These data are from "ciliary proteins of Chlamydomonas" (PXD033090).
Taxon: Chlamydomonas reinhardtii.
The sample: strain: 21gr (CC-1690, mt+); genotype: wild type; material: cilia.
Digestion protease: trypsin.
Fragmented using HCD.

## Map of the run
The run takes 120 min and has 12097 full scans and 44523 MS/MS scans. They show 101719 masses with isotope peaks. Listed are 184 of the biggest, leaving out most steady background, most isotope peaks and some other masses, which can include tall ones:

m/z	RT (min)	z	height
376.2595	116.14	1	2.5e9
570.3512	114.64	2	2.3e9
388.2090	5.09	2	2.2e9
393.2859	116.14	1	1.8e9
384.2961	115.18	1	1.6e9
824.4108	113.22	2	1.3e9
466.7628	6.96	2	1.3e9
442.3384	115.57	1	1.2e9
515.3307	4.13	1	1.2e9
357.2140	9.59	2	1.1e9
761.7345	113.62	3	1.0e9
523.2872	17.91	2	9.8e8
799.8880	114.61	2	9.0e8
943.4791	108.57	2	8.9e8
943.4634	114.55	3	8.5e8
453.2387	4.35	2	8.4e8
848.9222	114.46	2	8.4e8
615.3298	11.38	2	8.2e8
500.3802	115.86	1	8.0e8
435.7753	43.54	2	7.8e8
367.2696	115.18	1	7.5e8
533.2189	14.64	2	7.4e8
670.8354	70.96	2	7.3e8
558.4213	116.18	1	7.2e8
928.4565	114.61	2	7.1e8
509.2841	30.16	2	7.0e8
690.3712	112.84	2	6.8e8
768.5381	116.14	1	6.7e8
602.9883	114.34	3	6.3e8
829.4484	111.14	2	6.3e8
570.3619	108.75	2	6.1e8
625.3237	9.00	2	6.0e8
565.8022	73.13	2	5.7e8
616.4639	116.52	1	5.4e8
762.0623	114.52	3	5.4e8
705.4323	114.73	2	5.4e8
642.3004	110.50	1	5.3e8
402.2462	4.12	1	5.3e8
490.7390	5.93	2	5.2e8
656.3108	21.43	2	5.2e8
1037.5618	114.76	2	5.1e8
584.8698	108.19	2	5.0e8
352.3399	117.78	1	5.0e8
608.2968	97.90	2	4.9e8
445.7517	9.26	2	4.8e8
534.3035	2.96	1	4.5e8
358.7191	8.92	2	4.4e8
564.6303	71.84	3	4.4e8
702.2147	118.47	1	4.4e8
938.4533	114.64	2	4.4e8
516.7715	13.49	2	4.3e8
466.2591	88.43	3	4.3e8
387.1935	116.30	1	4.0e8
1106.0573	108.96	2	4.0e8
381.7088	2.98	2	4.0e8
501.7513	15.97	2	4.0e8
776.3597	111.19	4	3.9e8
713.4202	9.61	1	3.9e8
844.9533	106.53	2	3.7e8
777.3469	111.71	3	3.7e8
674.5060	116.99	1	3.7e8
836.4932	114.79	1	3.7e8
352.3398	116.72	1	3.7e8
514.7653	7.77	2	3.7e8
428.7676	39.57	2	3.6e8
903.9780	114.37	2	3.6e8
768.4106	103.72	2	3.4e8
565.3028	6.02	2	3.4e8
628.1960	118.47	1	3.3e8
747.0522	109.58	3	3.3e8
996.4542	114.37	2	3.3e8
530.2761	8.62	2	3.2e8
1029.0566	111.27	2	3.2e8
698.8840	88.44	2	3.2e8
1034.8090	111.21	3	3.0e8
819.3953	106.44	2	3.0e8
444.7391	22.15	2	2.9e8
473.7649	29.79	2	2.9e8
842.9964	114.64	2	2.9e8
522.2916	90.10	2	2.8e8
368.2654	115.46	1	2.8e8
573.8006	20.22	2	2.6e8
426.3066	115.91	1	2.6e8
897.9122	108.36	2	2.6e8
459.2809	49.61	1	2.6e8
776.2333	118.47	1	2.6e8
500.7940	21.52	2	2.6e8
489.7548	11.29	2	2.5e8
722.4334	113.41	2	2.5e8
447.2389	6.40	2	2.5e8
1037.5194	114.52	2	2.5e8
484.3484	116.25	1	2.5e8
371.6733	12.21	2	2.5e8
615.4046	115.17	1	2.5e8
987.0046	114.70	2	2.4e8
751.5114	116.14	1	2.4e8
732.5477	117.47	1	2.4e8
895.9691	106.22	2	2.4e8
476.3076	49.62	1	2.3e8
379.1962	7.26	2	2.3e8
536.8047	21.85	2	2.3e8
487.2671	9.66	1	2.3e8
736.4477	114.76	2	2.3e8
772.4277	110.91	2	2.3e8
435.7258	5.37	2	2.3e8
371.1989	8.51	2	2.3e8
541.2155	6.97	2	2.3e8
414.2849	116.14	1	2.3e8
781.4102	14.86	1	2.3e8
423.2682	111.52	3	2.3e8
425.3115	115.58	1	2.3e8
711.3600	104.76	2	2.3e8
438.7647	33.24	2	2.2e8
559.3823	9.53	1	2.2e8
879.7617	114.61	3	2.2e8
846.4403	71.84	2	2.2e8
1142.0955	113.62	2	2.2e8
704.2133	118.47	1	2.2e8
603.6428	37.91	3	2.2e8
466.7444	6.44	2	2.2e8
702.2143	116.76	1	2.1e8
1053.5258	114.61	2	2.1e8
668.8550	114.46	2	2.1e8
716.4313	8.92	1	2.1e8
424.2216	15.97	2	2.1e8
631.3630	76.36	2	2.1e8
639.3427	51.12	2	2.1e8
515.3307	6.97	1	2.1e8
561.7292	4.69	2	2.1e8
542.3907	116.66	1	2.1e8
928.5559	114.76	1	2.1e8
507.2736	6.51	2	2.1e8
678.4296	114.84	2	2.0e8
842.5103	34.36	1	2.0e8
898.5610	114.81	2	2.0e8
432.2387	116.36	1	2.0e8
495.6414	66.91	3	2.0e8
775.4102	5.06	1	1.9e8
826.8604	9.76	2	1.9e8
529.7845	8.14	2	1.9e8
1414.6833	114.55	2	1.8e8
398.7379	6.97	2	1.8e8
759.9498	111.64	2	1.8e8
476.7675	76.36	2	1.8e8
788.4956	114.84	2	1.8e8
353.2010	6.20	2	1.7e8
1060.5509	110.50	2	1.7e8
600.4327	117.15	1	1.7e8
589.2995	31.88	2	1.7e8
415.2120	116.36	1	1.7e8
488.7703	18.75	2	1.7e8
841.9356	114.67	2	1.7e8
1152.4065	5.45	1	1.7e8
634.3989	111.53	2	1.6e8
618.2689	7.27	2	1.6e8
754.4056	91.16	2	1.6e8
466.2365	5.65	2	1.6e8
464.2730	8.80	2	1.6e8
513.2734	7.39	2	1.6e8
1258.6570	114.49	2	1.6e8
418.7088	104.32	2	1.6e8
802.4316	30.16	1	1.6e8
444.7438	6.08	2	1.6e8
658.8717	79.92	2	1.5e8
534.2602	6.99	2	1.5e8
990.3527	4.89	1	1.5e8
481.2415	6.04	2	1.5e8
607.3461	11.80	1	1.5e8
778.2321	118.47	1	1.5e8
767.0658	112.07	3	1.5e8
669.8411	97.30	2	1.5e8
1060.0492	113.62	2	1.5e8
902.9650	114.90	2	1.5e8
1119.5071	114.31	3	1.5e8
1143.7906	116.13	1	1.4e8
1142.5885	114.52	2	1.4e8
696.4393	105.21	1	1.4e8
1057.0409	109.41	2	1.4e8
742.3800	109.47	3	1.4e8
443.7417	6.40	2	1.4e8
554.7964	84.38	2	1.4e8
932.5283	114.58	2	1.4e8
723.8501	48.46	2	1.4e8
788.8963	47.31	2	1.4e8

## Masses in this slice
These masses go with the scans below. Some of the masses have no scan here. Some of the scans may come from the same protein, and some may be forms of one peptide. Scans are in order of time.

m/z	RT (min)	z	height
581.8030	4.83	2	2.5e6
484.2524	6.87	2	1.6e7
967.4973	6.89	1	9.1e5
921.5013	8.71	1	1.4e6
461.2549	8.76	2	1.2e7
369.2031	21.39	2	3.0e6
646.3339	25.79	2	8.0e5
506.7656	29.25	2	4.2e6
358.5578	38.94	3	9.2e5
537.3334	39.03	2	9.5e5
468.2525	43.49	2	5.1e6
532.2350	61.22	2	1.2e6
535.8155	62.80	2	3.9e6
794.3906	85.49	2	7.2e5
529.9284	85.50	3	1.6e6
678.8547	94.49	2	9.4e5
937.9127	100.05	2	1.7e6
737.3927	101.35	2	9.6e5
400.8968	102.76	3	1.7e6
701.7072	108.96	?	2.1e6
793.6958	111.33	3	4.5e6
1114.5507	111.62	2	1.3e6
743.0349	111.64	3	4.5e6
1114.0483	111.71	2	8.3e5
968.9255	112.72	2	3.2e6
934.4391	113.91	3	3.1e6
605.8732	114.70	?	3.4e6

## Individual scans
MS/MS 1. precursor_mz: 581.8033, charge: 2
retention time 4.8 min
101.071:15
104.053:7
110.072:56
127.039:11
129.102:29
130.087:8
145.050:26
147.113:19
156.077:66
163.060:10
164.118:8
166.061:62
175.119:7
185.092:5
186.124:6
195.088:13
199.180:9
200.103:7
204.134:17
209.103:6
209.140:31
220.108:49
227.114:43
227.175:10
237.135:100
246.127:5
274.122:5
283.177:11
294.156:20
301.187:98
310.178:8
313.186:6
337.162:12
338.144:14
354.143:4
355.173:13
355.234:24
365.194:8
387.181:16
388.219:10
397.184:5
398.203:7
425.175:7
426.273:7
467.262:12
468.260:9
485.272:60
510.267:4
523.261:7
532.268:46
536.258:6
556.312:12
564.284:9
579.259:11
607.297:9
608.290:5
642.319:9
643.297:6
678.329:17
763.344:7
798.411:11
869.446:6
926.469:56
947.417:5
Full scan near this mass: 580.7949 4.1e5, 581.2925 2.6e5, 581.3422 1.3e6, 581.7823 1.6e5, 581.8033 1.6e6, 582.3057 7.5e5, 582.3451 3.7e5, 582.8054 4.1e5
Match: VHGAGNAAPSPGK
Conf.: very high
Source protein: RING-type domain-containing protein (CHLRE_16g649150v5, A0A2K3CSP6)
Peak annotations:
| m/z | ion |
|---|---|
| 110.072 | immonium H |
| 129.102 | y1-H2O |
| 130.087 | y1-NH3 |
| 147.113 | y1 |
| 185.092 | internal-PS |
| 186.124 | y2-H2O |
| 195.088 | internal-HG |
| 204.134 | y2 |
| 209.140 | a2 |
| 237.135 | b2 |
| 283.177 | y3-H2O |
| 294.156 | b3 |
| 301.187 | y3 |
| 365.194 | b4 |
| 388.219 | y4 |
| 467.262 | y5-H2O |
| 485.272 | y5 |
| 523.261 | y12-H2O++ |
| 532.268 | y12++ |
| 536.258 | b6 |
| 556.312 | y6 |
| 607.297 | b7 |
| 678.329 | b8 |
| 798.411 | y9 |
| 869.446 | y10 |
| 926.469 | y11 |

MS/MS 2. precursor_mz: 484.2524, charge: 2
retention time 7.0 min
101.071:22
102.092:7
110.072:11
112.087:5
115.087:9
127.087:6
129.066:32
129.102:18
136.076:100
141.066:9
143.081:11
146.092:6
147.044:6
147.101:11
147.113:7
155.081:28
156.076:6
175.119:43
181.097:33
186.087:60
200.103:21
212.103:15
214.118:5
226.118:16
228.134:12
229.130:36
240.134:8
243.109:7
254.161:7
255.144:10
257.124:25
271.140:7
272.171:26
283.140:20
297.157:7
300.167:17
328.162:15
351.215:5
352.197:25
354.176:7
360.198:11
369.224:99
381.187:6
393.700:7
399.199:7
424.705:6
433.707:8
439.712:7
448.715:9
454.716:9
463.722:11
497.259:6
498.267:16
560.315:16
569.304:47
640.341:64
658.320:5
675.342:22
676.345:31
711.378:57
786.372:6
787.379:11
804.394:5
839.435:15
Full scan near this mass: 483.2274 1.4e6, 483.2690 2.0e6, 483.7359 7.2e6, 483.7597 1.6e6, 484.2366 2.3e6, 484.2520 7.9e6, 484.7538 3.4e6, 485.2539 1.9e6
Match: GAGAAAAEPPR
Conf.: very high
Source protein: AAA+ ATPase domain-containing protein (CHLRE_14g627576v5, A0A2K3CYE9)
Peak annotations:
| m/z | ion |
|---|---|
| 101.071 | a2 |
| 112.087 | immonium R-NH3 |
| 115.087 | internal-AA-CO |
| 129.066 | b2 |
| 143.081 | internal-AA |
| 175.119 | y1 |
| 186.087 | b3 |
| 200.103 | internal-AGA |
| 214.118 | internal-AAA |
| 229.130 | a4 |
| 254.161 | y2-H2O |
| 255.144 | y2-NH3 |
| 257.124 | b4 |
| 271.140 | internal-AGAA |
| 272.171 | y2 |
| 300.167 | a5 |
| 328.162 | b5 |
| 351.215 | y3-H2O |
| 352.197 | y3-NH3 |
| 369.224 | y3 |
| 381.187 | b6-H2O |
| 399.199 | b6 |
| 498.267 | y4 |
| 569.304 | y5 |
| 640.341 | y6 |
| 711.378 | y7 |
| 839.435 | y9 |

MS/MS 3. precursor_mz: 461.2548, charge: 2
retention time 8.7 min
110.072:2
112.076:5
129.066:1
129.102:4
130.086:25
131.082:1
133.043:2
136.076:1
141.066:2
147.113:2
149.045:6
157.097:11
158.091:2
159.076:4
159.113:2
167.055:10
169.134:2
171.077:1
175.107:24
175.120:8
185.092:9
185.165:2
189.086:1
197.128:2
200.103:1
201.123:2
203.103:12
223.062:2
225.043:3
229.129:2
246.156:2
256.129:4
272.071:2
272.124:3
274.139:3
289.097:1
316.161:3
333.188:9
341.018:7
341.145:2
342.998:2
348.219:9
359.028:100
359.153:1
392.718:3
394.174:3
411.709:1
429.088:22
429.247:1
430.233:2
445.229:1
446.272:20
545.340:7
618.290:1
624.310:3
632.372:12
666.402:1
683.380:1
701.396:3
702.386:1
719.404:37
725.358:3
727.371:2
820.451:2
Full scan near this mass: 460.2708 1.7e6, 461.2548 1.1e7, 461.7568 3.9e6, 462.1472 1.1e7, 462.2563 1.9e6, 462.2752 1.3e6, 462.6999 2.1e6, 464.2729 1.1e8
Match: TTSSVISAR
Conf.: very high
Source protein: AAA+ ATPase domain-containing protein (CHLRE_14g627576v5, A0A2K3CYE9)
Peak annotations:
| m/z | ion |
|---|---|
| 158.091 | y1-NH3 |
| 175.107 | a2 |
| 175.120 | y1 |
| 185.092 | b2-H2O |
| 203.103 | b2 |
| 229.129 | y2-NH3 |
| 246.156 | y2 |
| 256.129 | internal-SSV-H2O |
| 272.124 | b3-H2O |
| 274.139 | internal-SSV |
| 316.161 | y3-NH3 |
| 333.188 | y3 |
| 359.153 | b4-H2O |
| 429.247 | y4-NH3 |
| 446.272 | y4 |
| 545.340 | y5 |
| 632.372 | y6 |
| 701.396 | y7-H2O |
| 719.404 | y7 |
| 820.451 | y8 |

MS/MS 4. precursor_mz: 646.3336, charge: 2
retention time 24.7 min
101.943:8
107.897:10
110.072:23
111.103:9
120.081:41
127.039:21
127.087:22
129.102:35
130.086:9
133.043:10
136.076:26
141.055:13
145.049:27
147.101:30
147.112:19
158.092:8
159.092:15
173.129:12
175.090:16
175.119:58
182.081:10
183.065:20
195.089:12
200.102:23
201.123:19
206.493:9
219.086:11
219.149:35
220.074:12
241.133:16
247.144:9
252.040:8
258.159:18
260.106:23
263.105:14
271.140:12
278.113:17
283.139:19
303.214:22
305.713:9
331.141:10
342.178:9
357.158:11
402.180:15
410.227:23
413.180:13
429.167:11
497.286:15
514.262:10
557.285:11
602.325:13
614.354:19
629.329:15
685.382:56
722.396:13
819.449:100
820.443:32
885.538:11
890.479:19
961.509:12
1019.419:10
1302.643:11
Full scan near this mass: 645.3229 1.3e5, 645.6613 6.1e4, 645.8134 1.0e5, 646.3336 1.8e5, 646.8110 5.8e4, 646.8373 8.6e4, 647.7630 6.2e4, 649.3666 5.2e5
Match: AMGAAAPPQPPQR
Conf.: very high
Source protein: RING-type domain-containing protein (CHLRE_16g649150v5, A0A2K3CSP6)
Peak annotations:
| m/z | ion |
|---|---|
| 158.092 | y1-NH3 |
| 175.090 | a2 |
| 175.119 | y1 |
| 200.102 | internal-GAA |
| 260.106 | b3 |
| 271.140 | internal-GAAA |
| 331.141 | b4 |
| 402.180 | b5 |
| 410.227 | y7++ |
| 497.286 | y4 |
| 722.396 | y6 |
| 819.449 | y7 |
| 890.479 | y8 |
| 961.509 | y9 |

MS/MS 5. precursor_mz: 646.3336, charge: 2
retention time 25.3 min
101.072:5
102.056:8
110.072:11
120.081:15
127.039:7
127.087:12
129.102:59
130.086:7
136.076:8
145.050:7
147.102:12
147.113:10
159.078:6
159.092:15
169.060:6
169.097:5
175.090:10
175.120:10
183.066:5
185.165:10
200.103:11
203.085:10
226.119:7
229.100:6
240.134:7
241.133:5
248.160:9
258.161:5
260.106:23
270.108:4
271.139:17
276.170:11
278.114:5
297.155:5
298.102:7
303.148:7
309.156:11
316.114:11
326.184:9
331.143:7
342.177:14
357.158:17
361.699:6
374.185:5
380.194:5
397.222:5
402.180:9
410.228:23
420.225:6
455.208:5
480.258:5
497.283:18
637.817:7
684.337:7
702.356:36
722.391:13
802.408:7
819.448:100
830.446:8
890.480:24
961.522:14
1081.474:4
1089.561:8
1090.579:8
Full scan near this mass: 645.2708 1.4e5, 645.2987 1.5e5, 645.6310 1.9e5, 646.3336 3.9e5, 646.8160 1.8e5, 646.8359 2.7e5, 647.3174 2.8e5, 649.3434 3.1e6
Same precursor as scan 4. Recurring here: scan 4's b5, y1, y4, y6, y7, y7++, y8 and y9.
Match: AMGAAAPPQPPQR
Conf.: very high
Source protein: RING-type domain-containing protein (CHLRE_16g649150v5, A0A2K3CSP6)
Peak annotations:
| m/z | ion |
|---|---|
| 101.072 | immonium Q |
| 175.090 | a2 |
| 175.120 | y1 |
| 200.103 | internal-GAA |
| 203.085 | b2 |
| 240.134 | internal-AAP |
| 260.106 | b3 |
| 271.139 | internal-GAAA |
| 303.148 | a4 |
| 331.143 | b4 |
| 361.699 | y6++ |
| 374.185 | a5 |
| 402.180 | b5 |
| 410.228 | y7++ |
| 420.225 | internal-PPQP |
| 455.208 | b6-H2O |
| 480.258 | y4-NH3 |
| 497.283 | y4 |
| 637.817 | parent-NH3++ |
| 722.391 | y6 |
| 819.448 | y7 |
| 890.480 | y8 |
| 961.522 | y9 |

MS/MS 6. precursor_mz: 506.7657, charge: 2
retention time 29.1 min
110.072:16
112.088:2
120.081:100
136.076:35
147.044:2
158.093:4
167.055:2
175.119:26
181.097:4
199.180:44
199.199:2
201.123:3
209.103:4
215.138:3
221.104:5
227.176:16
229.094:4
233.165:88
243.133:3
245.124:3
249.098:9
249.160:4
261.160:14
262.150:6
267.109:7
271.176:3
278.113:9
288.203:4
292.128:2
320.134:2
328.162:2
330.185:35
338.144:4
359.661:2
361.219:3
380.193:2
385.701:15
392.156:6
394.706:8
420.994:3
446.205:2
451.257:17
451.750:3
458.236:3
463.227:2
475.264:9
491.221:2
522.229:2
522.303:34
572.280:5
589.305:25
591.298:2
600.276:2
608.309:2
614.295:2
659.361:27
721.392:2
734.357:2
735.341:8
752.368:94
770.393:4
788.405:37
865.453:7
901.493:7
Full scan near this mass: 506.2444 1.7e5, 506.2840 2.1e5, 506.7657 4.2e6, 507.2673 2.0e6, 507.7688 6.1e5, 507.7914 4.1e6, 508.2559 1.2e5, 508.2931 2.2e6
Match: FIYNNVSR
Conf.: very high
Source protein: AAA+ ATPase domain-containing protein (CHLRE_14g627576v5, A0A2K3CYE9)
Peak annotations:
| m/z | ion |
|---|---|
| 112.088 | immonium R-NH3 |
| 120.081 | immonium F |
| 136.076 | immonium Y |
| 158.093 | y1-NH3 |
| 175.119 | y1 |
| 229.094 | internal-NN |
| 233.165 | a2 |
| 245.124 | y2-NH3 |
| 261.160 | b2 |
| 262.150 | y2 |
| 278.113 | internal-YN |
| 328.162 | internal-NNV |
| 361.219 | y3 |
| 392.156 | internal-YNN |
| 458.236 | y4-NH3 |
| 475.264 | y4 |
| 491.221 | internal-YNNV |
| 572.280 | y5-NH3 |
| 589.305 | y5 |
| 734.357 | b6-NH3 |
| 735.341 | y6-NH3 |
| 752.368 | y6 |
| 865.453 | y7 |

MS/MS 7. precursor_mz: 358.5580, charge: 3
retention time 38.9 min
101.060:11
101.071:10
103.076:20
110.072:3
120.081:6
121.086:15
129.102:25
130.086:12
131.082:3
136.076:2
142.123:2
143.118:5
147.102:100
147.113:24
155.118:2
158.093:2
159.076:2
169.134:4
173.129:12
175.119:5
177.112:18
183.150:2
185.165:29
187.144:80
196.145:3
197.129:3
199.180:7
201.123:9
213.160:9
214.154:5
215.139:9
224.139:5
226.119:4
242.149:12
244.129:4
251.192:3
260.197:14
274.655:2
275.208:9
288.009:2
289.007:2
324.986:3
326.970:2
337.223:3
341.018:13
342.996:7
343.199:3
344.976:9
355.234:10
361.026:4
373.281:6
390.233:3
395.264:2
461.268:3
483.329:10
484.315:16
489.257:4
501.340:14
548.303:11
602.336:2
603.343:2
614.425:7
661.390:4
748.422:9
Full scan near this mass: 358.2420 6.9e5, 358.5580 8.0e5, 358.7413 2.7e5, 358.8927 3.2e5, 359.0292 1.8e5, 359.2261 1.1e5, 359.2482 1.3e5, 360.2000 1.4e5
Match: LVLSISADKK
Conf.: very high
Source protein: AAA+ ATPase domain-containing protein (CHLRE_14g627576v5, A0A2K3CYE9)
Peak annotations:
| m/z | ion |
|---|---|
| 129.102 | y1-H2O |
| 130.086 | y1-NH3 |
| 147.113 | y1 |
| 185.165 | a2 |
| 213.160 | b2 |
| 274.655 | y5++ |
| 275.208 | y2 |
| 390.233 | y3 |
| 395.264 | b4-H2O |
| 461.268 | y4 |
| 548.303 | y5 |
| 661.390 | y6 |
| 748.422 | y7 |

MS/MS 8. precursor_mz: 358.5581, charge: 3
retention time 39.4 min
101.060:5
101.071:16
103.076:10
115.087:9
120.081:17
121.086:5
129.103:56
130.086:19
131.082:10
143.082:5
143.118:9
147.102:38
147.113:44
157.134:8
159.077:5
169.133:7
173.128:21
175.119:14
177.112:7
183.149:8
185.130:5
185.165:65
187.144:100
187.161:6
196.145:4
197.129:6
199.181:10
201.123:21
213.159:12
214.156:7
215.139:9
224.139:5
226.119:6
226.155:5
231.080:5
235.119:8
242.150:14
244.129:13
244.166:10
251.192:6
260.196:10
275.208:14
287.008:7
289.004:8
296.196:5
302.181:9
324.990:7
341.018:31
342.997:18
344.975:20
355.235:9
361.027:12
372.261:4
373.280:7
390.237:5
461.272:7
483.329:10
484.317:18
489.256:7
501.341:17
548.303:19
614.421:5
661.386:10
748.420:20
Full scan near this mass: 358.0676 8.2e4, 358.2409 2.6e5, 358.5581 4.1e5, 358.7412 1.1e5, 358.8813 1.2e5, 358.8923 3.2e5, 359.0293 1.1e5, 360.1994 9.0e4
The same precursor as scan 7. Shared peaks include scan 7's b2, y1, y2, y3, y4, y5, y6 and y7.
Match: LVLSISADKK
Conf.: very high
Source protein: AAA+ ATPase domain-containing protein (CHLRE_14g627576v5, A0A2K3CYE9)
Peak annotations:
| m/z | ion |
|---|---|
| 129.103 | y1-H2O |
| 130.086 | y1-NH3 |
| 147.113 | y1 |
| 185.165 | a2 |
| 213.159 | b2 |
| 275.208 | y2 |
| 390.237 | y3 |
| 461.272 | y4 |
| 548.303 | y5 |
| 661.386 | y6 |
| 748.420 | y7 |

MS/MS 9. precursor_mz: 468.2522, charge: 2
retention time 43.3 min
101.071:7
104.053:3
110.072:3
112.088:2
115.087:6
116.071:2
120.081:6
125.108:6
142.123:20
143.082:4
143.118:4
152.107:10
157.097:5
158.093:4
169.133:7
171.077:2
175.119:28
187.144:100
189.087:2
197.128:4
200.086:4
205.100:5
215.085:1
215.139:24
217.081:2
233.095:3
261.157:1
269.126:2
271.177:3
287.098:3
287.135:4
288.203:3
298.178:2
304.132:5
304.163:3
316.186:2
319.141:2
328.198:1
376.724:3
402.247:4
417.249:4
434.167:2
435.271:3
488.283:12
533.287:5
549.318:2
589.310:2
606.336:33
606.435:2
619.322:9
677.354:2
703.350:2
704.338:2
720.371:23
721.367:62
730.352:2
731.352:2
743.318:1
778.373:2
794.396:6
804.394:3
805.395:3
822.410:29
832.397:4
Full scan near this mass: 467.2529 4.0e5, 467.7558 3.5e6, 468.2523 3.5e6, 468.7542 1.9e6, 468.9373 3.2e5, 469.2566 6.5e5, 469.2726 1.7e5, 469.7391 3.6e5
Match: LTDGNFLR
Conf.: very high
Source protein: AAA+ ATPase domain-containing protein (CHLRE_14g627576v5, A0A2K3CYE9)
Peak annotations:
| m/z | ion |
|---|---|
| 112.088 | immonium R-NH3 |
| 120.081 | immonium F |
| 158.093 | y1-NH3 |
| 175.119 | y1 |
| 187.144 | a2 |
| 189.087 | internal-TD-CO |
| 197.128 | b2-H2O |
| 215.139 | b2 |
| 217.081 | internal-TD |
| 271.177 | y2-NH3 |
| 287.098 | internal-DGN |
| 288.203 | y2 |
| 319.141 | internal-GNF |
| 434.167 | internal-DGNF |
| 435.271 | y3 |
| 549.318 | y4 |
| 589.310 | y5-NH3 |
| 606.336 | y5 |
| 703.350 | y6-H2O |
| 704.338 | y6-NH3 |
| 721.367 | y6 |
| 804.394 | y7-H2O |
| 822.410 | y7 |

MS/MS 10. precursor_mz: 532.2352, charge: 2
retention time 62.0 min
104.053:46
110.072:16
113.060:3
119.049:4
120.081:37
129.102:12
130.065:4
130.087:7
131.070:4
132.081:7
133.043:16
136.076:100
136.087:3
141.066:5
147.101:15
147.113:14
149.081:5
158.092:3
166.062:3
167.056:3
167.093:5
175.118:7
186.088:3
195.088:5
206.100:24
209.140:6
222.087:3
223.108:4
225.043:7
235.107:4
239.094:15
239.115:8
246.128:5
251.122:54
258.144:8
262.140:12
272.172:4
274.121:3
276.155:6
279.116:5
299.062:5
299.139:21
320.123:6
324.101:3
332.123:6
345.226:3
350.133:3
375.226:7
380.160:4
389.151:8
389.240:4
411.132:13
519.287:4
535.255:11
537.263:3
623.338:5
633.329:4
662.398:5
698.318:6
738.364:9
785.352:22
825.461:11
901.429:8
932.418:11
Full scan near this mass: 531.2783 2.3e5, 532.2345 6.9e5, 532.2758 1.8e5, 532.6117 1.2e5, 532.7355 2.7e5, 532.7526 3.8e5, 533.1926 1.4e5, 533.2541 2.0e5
Match: MFSYC[+57.0215]IDK
Conf.: very high
Source protein: AAA+ ATPase domain-containing protein (CHLRE_14g627576v5, A0A2K3CYE9)
Peak annotations:
| m/z | ion |
|---|---|
| 104.053 | immonium M |
| 120.081 | immonium F |
| 129.102 | y1-H2O |
| 130.087 | y1-NH3 |
| 133.043 | immonium C(cam) |
| 136.076 | immonium Y |
| 147.113 | y1 |
| 235.107 | internal-FS |
| 246.128 | internal-C[+57.0215]I-CO |
| 251.122 | a2 |
| 262.140 | y2 |
| 274.121 | internal-C[+57.0215]I |
| 279.116 | b2 |
| 324.101 | internal-YC[+57.0215] |
| 375.226 | y3 |
| 389.151 | internal-C[+57.0215]ID |
| 411.132 | internal-SYC[+57.0215] |
| 535.255 | y4 |
| 698.318 | y5 |
| 785.352 | y6 |
| 932.418 | y7 |
Further peaks fit a co-eluting peptide: YYDSFLEK (2+), giving y2 276.155, y3 389.240, y5 623.338, y6 738.364, y7 901.429

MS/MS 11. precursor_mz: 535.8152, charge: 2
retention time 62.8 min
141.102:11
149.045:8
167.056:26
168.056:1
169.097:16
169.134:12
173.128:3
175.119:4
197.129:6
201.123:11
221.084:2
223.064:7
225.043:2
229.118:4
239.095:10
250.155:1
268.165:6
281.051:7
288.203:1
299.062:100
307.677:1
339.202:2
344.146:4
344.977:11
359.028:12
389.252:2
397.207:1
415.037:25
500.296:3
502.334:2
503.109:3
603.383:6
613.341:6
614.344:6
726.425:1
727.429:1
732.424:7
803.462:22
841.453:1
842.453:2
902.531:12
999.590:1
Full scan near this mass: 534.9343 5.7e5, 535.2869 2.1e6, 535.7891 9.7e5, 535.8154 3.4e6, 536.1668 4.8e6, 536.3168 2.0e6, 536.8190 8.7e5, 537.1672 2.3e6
Match: APVAETLTLR
Conf.: very high
Source protein: Flagellar-associated protein (CHLRE_02g095110v5, A8JEJ6)
Peak annotations:
| m/z | ion |
|---|---|
| 141.102 | a2 |
| 169.097 | b2 |
| 175.119 | y1 |
| 250.155 | b3-H2O |
| 268.165 | b3 |
| 288.203 | y2 |
| 339.202 | b4 |
| 389.252 | y3 |
| 397.207 | internal-PVAE |
| 500.296 | y9++ |
| 502.334 | y4 |
| 603.383 | y5 |
| 732.424 | y6 |
| 803.462 | y7 |
| 902.531 | y8 |
| 999.590 | y9 |

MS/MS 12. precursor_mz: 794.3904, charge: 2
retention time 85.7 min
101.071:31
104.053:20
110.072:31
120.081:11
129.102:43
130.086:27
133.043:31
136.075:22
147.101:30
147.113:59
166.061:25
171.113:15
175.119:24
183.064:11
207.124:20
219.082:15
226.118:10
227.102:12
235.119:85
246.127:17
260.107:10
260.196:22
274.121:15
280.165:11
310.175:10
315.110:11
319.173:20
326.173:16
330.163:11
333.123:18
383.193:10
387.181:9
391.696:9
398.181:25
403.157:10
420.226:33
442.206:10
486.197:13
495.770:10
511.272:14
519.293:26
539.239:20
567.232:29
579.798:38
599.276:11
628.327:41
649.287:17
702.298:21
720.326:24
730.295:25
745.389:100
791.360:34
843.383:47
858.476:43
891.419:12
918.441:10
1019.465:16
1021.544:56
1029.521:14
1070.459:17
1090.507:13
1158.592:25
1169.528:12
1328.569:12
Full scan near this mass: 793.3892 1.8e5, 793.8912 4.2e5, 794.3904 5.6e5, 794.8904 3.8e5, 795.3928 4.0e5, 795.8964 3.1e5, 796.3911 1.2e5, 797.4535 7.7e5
Match: MSNPHYLPEVC[+57.0215]IK
Conf.: very high
Source protein: AAA+ ATPase domain-containing protein (CHLRE_14g627576v5, A0A2K3CYE9)
Peak annotations:
| m/z | ion |
|---|---|
| 104.053 | immonium M |
| 110.072 | immonium H |
| 129.102 | y1-H2O |
| 130.086 | y1-NH3 |
| 133.043 | immonium C(cam) |
| 136.075 | immonium Y |
| 147.113 | y1 |
| 207.124 | internal-PH-CO |
| 219.082 | b2 |
| 227.102 | internal-PE |
| 235.119 | internal-PH |
| 246.127 | internal-C[+57.0215]I-CO |
| 260.107 | internal-VC[+57.0215] |
| 260.196 | y2 |
| 274.121 | internal-C[+57.0215]I |
| 315.110 | b3-H2O |
| 326.173 | internal-PEV |
| 333.123 | b3 |
| 398.181 | internal-PHY |
| 420.226 | y3 |
| 486.197 | internal-PEVC[+57.0215] |
| 511.272 | y8++ |
| 519.293 | y4 |
| 539.239 | a5 |
| 567.232 | b5 |
| 579.798 | y9++ |
| 628.327 | y10++ |
| 702.298 | a6 |
| 730.295 | b6 |
| 745.389 | y6 |
| 843.383 | b7 |
| 858.476 | y7 |
| 1021.544 | y8 |
| 1158.592 | y9 |
| 1328.569 | b11 |

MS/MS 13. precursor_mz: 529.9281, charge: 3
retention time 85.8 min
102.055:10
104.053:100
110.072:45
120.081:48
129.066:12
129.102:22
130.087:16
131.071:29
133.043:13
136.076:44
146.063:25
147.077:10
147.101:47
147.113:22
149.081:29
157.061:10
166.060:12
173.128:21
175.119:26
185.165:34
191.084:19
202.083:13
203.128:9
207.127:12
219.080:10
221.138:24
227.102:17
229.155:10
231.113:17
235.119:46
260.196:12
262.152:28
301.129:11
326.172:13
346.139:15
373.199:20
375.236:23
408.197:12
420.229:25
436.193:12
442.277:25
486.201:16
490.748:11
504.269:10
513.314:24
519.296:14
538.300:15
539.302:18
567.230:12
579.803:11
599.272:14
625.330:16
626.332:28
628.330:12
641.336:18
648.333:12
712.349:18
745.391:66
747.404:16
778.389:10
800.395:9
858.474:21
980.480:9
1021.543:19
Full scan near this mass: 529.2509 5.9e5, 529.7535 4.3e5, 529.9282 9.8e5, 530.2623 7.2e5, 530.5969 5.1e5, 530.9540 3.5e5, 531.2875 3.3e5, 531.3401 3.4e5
The same neutral mass as scan 12, in a different charge state and at about the same time. Shared peaks include that scan's y2, y3, y4, y6, y7, y8, y9++ and y10++.
Match: MSNPHYLPEVC[+57.0215]IK
Conf.: very high
Source protein: AAA+ ATPase domain-containing protein (CHLRE_14g627576v5, A0A2K3CYE9)
Peak annotations:
| m/z | ion |
|---|---|
| 102.055 | immonium E |
| 104.053 | immonium M |
| 110.072 | immonium H |
| 129.102 | y1-H2O |
| 130.087 | y1-NH3 |
| 133.043 | immonium C(cam) |
| 136.076 | immonium Y |
| 147.113 | y1 |
| 191.084 | a2 |
| 219.080 | b2 |
| 260.196 | y2 |
| 326.172 | internal-PEV |
| 373.199 | y6++ |
| 420.229 | y3 |
| 436.193 | internal-SNPH |
| 486.201 | internal-PEVC[+57.0215] |
| 519.296 | y4 |
| 567.230 | b5 |
| 579.803 | y9++ |
| 628.330 | y10++ |
| 648.333 | y5 |
| 745.391 | y6 |
| 858.474 | y7 |
| 1021.543 | y8 |

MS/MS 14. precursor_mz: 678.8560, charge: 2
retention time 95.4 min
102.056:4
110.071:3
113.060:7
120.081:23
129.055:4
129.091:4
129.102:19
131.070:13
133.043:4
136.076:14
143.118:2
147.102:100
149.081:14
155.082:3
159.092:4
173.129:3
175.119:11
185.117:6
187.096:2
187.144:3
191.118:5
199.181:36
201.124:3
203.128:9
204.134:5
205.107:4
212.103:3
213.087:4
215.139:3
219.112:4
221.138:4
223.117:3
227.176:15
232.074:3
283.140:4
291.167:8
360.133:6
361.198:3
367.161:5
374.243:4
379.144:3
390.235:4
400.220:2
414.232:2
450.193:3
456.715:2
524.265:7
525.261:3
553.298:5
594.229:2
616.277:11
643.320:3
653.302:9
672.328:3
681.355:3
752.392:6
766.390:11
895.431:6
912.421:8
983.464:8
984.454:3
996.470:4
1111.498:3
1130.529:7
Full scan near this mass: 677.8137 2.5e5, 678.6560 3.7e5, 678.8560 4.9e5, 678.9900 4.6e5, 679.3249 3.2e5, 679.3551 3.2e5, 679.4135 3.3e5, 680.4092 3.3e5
Match: LIFAC[+57.0215]AQYVSGK
Conf.: very high
Source protein: AAA+ ATPase domain-containing protein (CHLRE_14g627576v5, A0A2K3CYE9)
Peak annotations:
| m/z | ion |
|---|---|
| 120.081 | immonium F |
| 129.102 | y1-H2O |
| 133.043 | immonium C(cam) |
| 136.076 | immonium Y |
| 199.181 | a2 |
| 204.134 | y2 |
| 227.176 | b2 |
| 291.167 | y3 |
| 360.133 | internal-C[+57.0215]AQ |
| 374.243 | b3 |
| 379.144 | internal-FAC[+57.0215] |
| 390.235 | y4 |
| 456.715 | y8++ |
| 553.298 | y5 |
| 681.355 | y6 |
| 752.392 | y7 |
| 912.421 | y8 |
| 983.464 | y9 |
| 1130.529 | y10 |
Further peaks fit a co-eluting peptide: IKDGEEPGPDTELEYWR (3+), giving y1 175.119, y2 361.198, b4 414.232, y4 653.302, y5 766.390, y6 895.431, y8 1111.498

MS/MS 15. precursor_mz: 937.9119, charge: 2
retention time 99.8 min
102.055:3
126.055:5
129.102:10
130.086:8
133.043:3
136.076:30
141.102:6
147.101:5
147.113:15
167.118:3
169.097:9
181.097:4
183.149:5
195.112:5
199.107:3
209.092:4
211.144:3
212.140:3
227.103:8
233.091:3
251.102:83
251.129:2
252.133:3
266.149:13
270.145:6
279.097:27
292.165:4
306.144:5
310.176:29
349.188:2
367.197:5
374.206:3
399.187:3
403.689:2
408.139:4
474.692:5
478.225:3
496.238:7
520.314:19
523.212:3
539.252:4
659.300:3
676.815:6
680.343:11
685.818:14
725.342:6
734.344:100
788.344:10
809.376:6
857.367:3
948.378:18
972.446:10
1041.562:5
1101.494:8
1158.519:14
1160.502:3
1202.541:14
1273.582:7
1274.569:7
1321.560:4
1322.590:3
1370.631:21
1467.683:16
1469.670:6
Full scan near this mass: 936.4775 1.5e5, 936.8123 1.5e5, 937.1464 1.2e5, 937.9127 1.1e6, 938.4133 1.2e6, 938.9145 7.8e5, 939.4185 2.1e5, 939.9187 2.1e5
Match: DYEPPATEYEC[+57.0215]PLYK
Conf.: very high
Source protein: AAA+ ATPase domain-containing protein (CHLRE_14g627576v5, A0A2K3CYE9)
Peak annotations:
| m/z | ion |
|---|---|
| 102.055 | immonium E |
| 129.102 | y1-H2O |
| 130.086 | y1-NH3 |
| 133.043 | immonium C(cam) |
| 136.076 | immonium Y |
| 141.102 | internal-PA-CO |
| 147.113 | y1 |
| 167.118 | internal-PP-CO |
| 169.097 | internal-PA |
| 183.149 | internal-PL-CO |
| 195.112 | internal-PP |
| 199.107 | internal-EP-CO |
| 209.092 | internal-EP-H2O |
| 211.144 | internal-PL |
| 227.103 | internal-EP |
| 251.102 | a2 |
| 252.133 | internal-PAT-H2O |
| 266.149 | internal-PPA |
| 270.145 | internal-PAT |
| 279.097 | b2 |
| 292.165 | y2-H2O |
| 310.176 | y2 |
| 367.197 | internal-PPAT |
| 374.206 | internal-PLY |
| 399.187 | internal-PATE |
| 408.139 | b3 |
| 496.238 | internal-PPATE |
| 520.314 | y4 |
| 659.300 | internal-PPATEY |
| 676.815 | y11-H2O++ |
| 680.343 | y5 |
| 685.818 | y11++ |
| 725.342 | y12-H2O++ |
| 734.344 | y12++ |
| 972.446 | y7 |
| 1101.494 | y8 |
| 1202.541 | y9 |
| 1273.582 | y10 |
| 1370.631 | y11 |
| 1467.683 | y12 |

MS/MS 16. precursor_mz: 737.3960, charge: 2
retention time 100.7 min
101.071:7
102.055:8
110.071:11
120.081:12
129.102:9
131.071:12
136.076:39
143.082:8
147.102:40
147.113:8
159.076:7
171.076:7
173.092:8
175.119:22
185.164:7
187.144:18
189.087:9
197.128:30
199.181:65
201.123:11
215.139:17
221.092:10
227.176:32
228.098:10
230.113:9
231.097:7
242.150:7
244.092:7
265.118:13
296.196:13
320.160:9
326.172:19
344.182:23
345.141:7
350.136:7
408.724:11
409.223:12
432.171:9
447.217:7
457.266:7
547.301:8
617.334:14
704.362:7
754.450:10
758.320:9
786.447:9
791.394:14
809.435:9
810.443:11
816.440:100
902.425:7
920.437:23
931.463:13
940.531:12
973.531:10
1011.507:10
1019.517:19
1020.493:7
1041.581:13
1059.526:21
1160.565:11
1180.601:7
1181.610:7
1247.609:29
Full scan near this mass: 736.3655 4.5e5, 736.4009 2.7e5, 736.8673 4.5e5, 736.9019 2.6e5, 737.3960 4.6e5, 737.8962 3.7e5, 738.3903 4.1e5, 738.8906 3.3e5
Match: ILSTGADPTAMLQR
Conf.: high
Source protein: AAA+ ATPase domain-containing protein (CHLRE_14g627576v5, A0A2K3CYE9)
Peak annotations:
| m/z | ion |
|---|---|
| 101.071 | immonium Q |
| 175.119 | y1 |
| 199.181 | a2 |
| 227.176 | b2 |
| 230.113 | internal-TGA |
| 244.092 | internal-GAD |
| 296.196 | b3-H2O |
| 345.141 | internal-TGAD |
| 408.724 | y7++ |
| 547.301 | y4 |
| 816.440 | y7 |
| 931.463 | y8 |
| 1059.526 | y10 |
| 1160.565 | y11 |
| 1247.609 | y12 |

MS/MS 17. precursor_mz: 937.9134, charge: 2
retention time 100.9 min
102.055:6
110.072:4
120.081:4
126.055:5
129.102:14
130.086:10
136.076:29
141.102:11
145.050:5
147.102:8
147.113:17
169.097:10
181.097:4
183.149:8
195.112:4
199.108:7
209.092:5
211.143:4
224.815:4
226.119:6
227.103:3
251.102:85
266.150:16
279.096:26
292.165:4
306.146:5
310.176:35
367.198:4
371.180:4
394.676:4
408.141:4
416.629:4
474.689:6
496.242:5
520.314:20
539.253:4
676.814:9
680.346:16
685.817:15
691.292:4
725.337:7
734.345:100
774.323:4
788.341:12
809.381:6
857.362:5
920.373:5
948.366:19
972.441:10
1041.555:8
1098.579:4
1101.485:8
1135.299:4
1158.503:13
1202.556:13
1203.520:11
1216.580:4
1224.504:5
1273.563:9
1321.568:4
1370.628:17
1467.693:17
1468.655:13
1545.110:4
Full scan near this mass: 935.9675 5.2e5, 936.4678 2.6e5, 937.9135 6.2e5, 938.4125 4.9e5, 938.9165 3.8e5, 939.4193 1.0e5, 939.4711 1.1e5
Same precursor as scan 15. Shared peaks include that scan's y7, y8, y9, y10, y11, y11++, y12 and y12++.
Match: DYEPPATEYEC[+57.0215]PLYK
Conf.: very high
Source protein: AAA+ ATPase domain-containing protein (CHLRE_14g627576v5, A0A2K3CYE9)
Peak annotations:
| m/z | ion |
|---|---|
| 102.055 | immonium E |
| 129.102 | y1-H2O |
| 130.086 | y1-NH3 |
| 136.076 | immonium Y |
| 141.102 | internal-PA-CO |
| 147.113 | y1 |
| 169.097 | internal-PA |
| 183.149 | internal-PL-CO |
| 195.112 | internal-PP |
| 199.108 | internal-EP-CO |
| 209.092 | internal-EP-H2O |
| 211.143 | internal-PL |
| 227.103 | internal-EP |
| 251.102 | a2 |
| 266.150 | internal-PPA |
| 279.096 | b2 |
| 292.165 | y2-H2O |
| 310.176 | y2 |
| 367.198 | internal-PPAT |
| 408.141 | b3 |
| 496.242 | internal-PPATE |
| 520.314 | y4 |
| 676.814 | y11-H2O++ |
| 680.346 | y5 |
| 685.817 | y11++ |
| 691.292 | internal-PATEYE |
| 725.337 | y12-H2O++ |
| 734.345 | y12++ |
| 774.323 | b7 |
| 809.381 | y6 |
| 972.441 | y7 |
| 1101.485 | y8 |
| 1202.556 | y9 |
| 1273.563 | y10 |
| 1370.628 | y11 |
| 1467.693 | y12 |

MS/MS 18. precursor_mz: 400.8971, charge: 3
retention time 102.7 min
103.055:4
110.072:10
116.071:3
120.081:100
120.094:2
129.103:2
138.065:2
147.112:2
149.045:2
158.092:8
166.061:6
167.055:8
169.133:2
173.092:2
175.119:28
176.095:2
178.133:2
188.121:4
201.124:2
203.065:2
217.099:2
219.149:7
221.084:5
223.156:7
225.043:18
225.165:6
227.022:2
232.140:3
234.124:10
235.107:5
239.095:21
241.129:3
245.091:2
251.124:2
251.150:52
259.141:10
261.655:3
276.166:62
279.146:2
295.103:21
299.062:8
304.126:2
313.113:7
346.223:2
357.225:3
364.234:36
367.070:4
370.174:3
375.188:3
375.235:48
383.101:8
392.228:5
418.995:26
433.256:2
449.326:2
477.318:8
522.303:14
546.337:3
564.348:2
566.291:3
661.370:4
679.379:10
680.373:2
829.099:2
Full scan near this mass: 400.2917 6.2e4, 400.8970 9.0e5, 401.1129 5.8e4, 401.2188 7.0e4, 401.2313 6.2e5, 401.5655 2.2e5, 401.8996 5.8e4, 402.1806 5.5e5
Match: LHLLSDFVTR
Conf.: very high
Source protein: AAA+ ATPase domain-containing protein (CHLRE_14g627576v5, A0A2K3CYE9)
Peak annotations:
| m/z | ion |
|---|---|
| 110.072 | immonium H |
| 120.081 | immonium F |
| 158.092 | y1-NH3 |
| 175.119 | y1 |
| 188.121 | y3++ |
| 201.124 | internal-LS |
| 203.065 | internal-SD |
| 223.156 | a2 |
| 251.150 | b2 |
| 259.141 | y2-NH3 |
| 261.655 | y4++ |
| 276.166 | y2 |
| 346.223 | b3-H2O |
| 357.225 | y3-H2O |
| 364.234 | b3 |
| 375.235 | y3 |
| 449.326 | a4 |
| 477.318 | b4 |
| 522.303 | y4 |
| 546.337 | b5-H2O |
| 564.348 | b5 |
| 661.370 | b6-H2O |
| 679.379 | b6 |

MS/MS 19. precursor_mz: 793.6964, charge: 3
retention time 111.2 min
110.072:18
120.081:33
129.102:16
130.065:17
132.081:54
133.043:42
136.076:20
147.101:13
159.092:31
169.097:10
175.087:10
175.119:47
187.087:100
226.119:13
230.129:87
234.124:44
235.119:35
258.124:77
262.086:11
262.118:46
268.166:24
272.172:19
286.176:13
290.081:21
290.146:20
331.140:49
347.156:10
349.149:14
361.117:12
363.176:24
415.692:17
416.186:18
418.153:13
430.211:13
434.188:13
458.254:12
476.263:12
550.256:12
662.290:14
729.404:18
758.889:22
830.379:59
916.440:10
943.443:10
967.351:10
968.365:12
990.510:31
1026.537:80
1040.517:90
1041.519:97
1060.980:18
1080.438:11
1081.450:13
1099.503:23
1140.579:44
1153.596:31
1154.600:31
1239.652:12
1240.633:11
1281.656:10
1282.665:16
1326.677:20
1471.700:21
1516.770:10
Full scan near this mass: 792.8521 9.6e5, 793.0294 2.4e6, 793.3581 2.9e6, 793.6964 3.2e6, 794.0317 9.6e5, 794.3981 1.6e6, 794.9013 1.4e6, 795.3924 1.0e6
Match: AWC[+57.0215]EADEPHQLPLPAGWEDR selected as M+2
Conf.: high
Source protein: AAA+ ATPase domain-containing protein (CHLRE_14g627576v5, A0A2K3CYE9)
Peak annotations:
| m/z | ion |
|---|---|
| 110.072 | immonium H |
| 133.043 | immonium C(cam) |
| 159.092 | immonium W |
| 175.119 | y1 |
| 226.119 | internal-PAG |
| 230.129 | a2 |
| 258.124 | b2 |
| 290.146 | y2 |
| 361.117 | internal-C[+57.0215]EA |
| 363.176 | internal-PHQ |
| 415.692 | y7++ |
| 418.153 | b3 |
| 476.263 | internal-PHQL |
| 662.290 | y5 |
| 830.379 | y7 |
| 1040.517 | y9 |
| 1041.519 | y9 isotope |
| 1153.596 | y10 |
| 1154.600 | y10 isotope |
| 1281.656 | y11 |
| 1282.665 | y11 isotope |

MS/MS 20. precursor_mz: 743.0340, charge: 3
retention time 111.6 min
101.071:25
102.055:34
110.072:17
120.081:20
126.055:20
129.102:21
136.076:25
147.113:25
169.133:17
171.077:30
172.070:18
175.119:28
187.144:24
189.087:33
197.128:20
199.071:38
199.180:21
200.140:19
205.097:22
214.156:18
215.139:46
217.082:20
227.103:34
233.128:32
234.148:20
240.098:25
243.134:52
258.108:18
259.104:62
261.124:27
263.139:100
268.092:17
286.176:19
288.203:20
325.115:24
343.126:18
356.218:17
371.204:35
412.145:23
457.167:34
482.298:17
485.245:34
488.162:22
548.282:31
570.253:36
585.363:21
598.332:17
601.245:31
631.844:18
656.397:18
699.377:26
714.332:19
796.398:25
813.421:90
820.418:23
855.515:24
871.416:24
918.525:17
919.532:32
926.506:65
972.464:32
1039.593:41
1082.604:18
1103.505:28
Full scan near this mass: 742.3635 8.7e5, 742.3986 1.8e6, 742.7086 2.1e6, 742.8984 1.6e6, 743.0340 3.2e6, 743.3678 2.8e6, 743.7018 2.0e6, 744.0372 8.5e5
Match: ESSGNILDDEQLINTLNHSK
Conf.: very high
Source protein: AAA+ ATPase domain-containing protein (CHLRE_14g627576v5, A0A2K3CYE9)
Peak annotations:
| m/z | ion |
|---|---|
| 101.071 | immonium Q |
| 102.055 | a1 |
| 110.072 | immonium H |
| 129.102 | y1-H2O |
| 147.113 | y1 |
| 189.087 | a2 |
| 199.071 | b2-H2O |
| 217.082 | b2 |
| 234.148 | y2 |
| 259.104 | internal-SGN |
| 343.126 | b4-H2O |
| 371.204 | y3 |
| 457.167 | b5-H2O |
| 485.245 | y4 |
| 488.162 | internal-DDEQ |
| 570.253 | b6-H2O |
| 598.332 | y5 |
| 699.377 | y6 |
| 796.398 | y7-NH3 |
| 813.421 | y7 |
| 820.418 | y14++ |
| 926.506 | y8 |
| 1039.593 | y9 |

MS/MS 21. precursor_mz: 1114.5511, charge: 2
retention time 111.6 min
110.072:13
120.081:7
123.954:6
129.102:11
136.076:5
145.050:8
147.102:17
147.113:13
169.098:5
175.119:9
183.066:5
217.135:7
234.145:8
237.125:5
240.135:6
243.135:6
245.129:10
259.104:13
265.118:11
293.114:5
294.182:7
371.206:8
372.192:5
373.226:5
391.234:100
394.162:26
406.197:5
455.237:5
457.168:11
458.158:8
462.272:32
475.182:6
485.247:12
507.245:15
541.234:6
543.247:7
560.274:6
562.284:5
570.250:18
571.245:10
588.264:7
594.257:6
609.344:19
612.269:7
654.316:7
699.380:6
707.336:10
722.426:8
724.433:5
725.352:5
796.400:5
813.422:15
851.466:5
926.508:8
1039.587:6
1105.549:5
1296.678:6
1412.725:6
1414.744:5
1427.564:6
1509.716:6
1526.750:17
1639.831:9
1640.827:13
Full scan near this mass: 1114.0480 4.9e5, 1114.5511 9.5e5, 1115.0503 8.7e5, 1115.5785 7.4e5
Match: ESSGNILDDEQLINTLNHSK selected as M+1
Conf.: very high
Source protein: AAA+ ATPase domain-containing protein (CHLRE_14g627576v5, A0A2K3CYE9)
Peak annotations:
| m/z | ion |
|---|---|
| 110.072 | immonium H |
| 129.102 | y1-H2O |
| 147.113 | y1 |
| 234.145 | y2 |
| 259.104 | internal-SGN |
| 371.206 | y3 |
| 372.192 | internal-SGNI |
| 457.168 | b5-H2O |
| 458.158 | b5-NH3 |
| 475.182 | b5 |
| 485.247 | y4 |
| 570.250 | b6-H2O |
| 588.264 | b6 |
| 699.380 | y6 |
| 796.400 | y7-NH3 |
| 813.422 | y7 |
| 926.508 | y8 |
| 1039.587 | y9 |
| 1509.716 | y13-NH3 |
| 1526.750 | y13 |
| 1639.831 | y14 |
| 1640.827 | y14 isotope |

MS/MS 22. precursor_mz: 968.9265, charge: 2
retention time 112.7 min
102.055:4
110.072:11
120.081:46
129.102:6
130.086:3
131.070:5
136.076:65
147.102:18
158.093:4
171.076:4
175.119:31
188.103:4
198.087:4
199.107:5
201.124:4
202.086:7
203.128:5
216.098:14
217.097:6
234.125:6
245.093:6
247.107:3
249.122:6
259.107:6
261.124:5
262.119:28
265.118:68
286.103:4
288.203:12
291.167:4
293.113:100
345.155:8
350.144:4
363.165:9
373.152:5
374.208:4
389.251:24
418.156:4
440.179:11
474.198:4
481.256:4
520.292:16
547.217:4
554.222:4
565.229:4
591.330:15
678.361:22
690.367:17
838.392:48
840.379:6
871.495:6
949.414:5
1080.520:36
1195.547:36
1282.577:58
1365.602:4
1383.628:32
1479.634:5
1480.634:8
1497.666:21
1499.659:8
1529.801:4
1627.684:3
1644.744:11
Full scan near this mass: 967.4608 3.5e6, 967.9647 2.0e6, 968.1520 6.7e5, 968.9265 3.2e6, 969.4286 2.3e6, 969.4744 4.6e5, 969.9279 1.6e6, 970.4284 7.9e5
Match: YEFNTSDLEC[+57.0215]SAMTLR
Conf.: very high
Source protein: AAA+ ATPase domain-containing protein (CHLRE_14g627576v5, A0A2K3CYE9)
Peak annotations:
| m/z | ion |
|---|---|
| 102.055 | immonium E |
| 120.081 | immonium F |
| 136.076 | immonium Y |
| 158.093 | y1-NH3 |
| 175.119 | y1 |
| 188.103 | internal-NT-CO |
| 198.087 | internal-NT-H2O |
| 216.098 | internal-NT |
| 234.125 | internal-FN-CO |
| 262.119 | internal-FN |
| 265.118 | a2 |
| 288.203 | y2 |
| 293.113 | b2 |
| 345.155 | internal-FNT-H2O |
| 363.165 | internal-FNT |
| 389.251 | y3 |
| 418.156 | internal-NTSD |
| 440.179 | b3 |
| 520.292 | y4 |
| 554.222 | b4 |
| 591.330 | y5 |
| 678.361 | y6 |
| 838.392 | y7 |
| 1080.520 | y9 |
| 1195.547 | y10 |
| 1282.577 | y11 |
| 1365.602 | y12-H2O |
| 1383.628 | y12 |
| 1480.634 | y13-NH3 |
| 1497.666 | y13 |
| 1644.744 | y14 |

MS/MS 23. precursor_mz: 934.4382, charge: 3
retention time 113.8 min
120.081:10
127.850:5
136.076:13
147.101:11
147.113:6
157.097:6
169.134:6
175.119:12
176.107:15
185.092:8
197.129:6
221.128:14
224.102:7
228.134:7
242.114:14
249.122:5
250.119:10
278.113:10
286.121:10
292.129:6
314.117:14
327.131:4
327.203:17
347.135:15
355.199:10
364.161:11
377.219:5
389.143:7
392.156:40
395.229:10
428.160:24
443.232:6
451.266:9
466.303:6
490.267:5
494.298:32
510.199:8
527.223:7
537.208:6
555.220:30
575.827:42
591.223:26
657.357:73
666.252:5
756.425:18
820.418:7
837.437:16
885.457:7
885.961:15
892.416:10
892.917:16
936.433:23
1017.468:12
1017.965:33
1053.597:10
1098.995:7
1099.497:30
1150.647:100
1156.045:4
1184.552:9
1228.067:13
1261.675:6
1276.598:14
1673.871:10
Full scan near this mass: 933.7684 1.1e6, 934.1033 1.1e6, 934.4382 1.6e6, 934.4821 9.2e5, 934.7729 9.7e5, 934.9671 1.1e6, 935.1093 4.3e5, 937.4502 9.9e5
Match: FTPSGLYYSPN[+0.9840]AEGSLDDYRDYIR selected as M+1
Conf.: high
Source protein: AAA+ ATPase domain-containing protein (CHLRE_14g627576v5, A0A2K3CYE9)
Peak annotations:
| m/z | ion |
|---|---|
| 120.081 | immonium F |
| 136.076 | immonium Y |
| 175.119 | y1 |
| 221.128 | a2 |
| 242.114 | internal-PSG |
| 249.122 | b2 |
| 355.199 | internal-PSGL |
| 443.232 | y6++ |
| 451.266 | y3 |
| 885.457 | y6 |
| 892.917 | y15++ |
| 936.433 | y16++ |
| 1017.965 | y17++ |
| 1099.497 | y18++ |
| 1156.045 | y19++ |
| 1184.552 | y20++ |
| 1228.067 | y21++ |
| 1276.598 | y22++ |

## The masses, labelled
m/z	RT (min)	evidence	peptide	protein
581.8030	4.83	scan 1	VHGAGNAAPSPGK	RING-type domain-containing protein (A0A2K3CSP6)
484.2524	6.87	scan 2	GAGAAAAEPPR	AAA+ ATPase domain-containing protein (A0A2K3CYE9)
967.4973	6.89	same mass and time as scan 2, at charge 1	GAGAAAAEPPR	AAA+ ATPase domain-containing protein (A0A2K3CYE9)
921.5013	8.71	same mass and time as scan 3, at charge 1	TTSSVISAR	AAA+ ATPase domain-containing protein (A0A2K3CYE9)
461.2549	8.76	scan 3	TTSSVISAR	AAA+ ATPase domain-containing protein (A0A2K3CYE9)
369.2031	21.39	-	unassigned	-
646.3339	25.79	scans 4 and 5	AMGAAAPPQPPQR	RING-type domain-containing protein (A0A2K3CSP6)
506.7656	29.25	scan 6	FIYNNVSR	AAA+ ATPase domain-containing protein (A0A2K3CYE9)
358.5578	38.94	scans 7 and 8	LVLSISADKK	AAA+ ATPase domain-containing protein (A0A2K3CYE9)
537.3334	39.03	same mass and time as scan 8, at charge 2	LVLSISADKK	AAA+ ATPase domain-containing protein (A0A2K3CYE9)
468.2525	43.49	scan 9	LTDGNFLR	AAA+ ATPase domain-containing protein (A0A2K3CYE9)
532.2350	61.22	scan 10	MFSYC[+57.0215]IDK	AAA+ ATPase domain-containing protein (A0A2K3CYE9)
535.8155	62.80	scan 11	APVAETLTLR	Flagellar-associated protein (A8JEJ6)
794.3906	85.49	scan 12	MSNPHYLPEVC[+57.0215]IK	AAA+ ATPase domain-containing protein (A0A2K3CYE9)
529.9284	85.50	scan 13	MSNPHYLPEVC[+57.0215]IK	AAA+ ATPase domain-containing protein (A0A2K3CYE9)
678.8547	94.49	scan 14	LIFAC[+57.0215]AQYVSGK	AAA+ ATPase domain-containing protein (A0A2K3CYE9)
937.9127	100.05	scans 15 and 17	DYEPPATEYEC[+57.0215]PLYK	AAA+ ATPase domain-containing protein (A0A2K3CYE9)
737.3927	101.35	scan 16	ILSTGADPTAMLQR	AAA+ ATPase domain-containing protein (A0A2K3CYE9)
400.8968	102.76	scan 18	LHLLSDFVTR	AAA+ ATPase domain-containing protein (A0A2K3CYE9)
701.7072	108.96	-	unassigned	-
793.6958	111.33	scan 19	AWC[+57.0215]EADEPHQLPLPAGWEDR selected as M+2	AAA+ ATPase domain-containing protein (A0A2K3CYE9)
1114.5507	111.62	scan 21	ESSGNILDDEQLINTLNHSK selected as M+1	AAA+ ATPase domain-containing protein (A0A2K3CYE9)
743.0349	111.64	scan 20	ESSGNILDDEQLINTLNHSK	AAA+ ATPase domain-containing protein (A0A2K3CYE9)
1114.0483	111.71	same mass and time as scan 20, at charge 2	ESSGNILDDEQLINTLNHSK	AAA+ ATPase domain-containing protein (A0A2K3CYE9)
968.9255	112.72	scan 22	YEFNTSDLEC[+57.0215]SAMTLR	AAA+ ATPase domain-containing protein (A0A2K3CYE9)
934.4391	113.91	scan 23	FTPSGLYYSPN[+0.9840]AEGSLDDYRDYIR selected as M+1	AAA+ ATPase domain-containing protein (A0A2K3CYE9)
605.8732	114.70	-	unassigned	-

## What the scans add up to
- Scans 1, 4 and 5: 2 peptides of RING-type domain-containing protein (CHLRE_16g649150v5, A0A2K3CSP6). These scans cover residues 254-266 and 472-484 of its 649 residues.
- Scans 2, 3, 6, 7, 8, 9, 10, 12, 13, 14, 15, 16, 17, 18, 19, 20, 21, 22 and 23: 15 peptides of AAA+ ATPase domain-containing protein (CHLRE_14g627576v5, A0A2K3CYE9). These scans cover residues 3153-3160, 3223-3235, 3271-3280, 3295-3323, 3375-3382, 3393-3410, 3449-3459, 3502-3521, 3542-3553, 3582-3595, 3754-3769, 3824-3847 and 4130-4144 of its 4191 residues.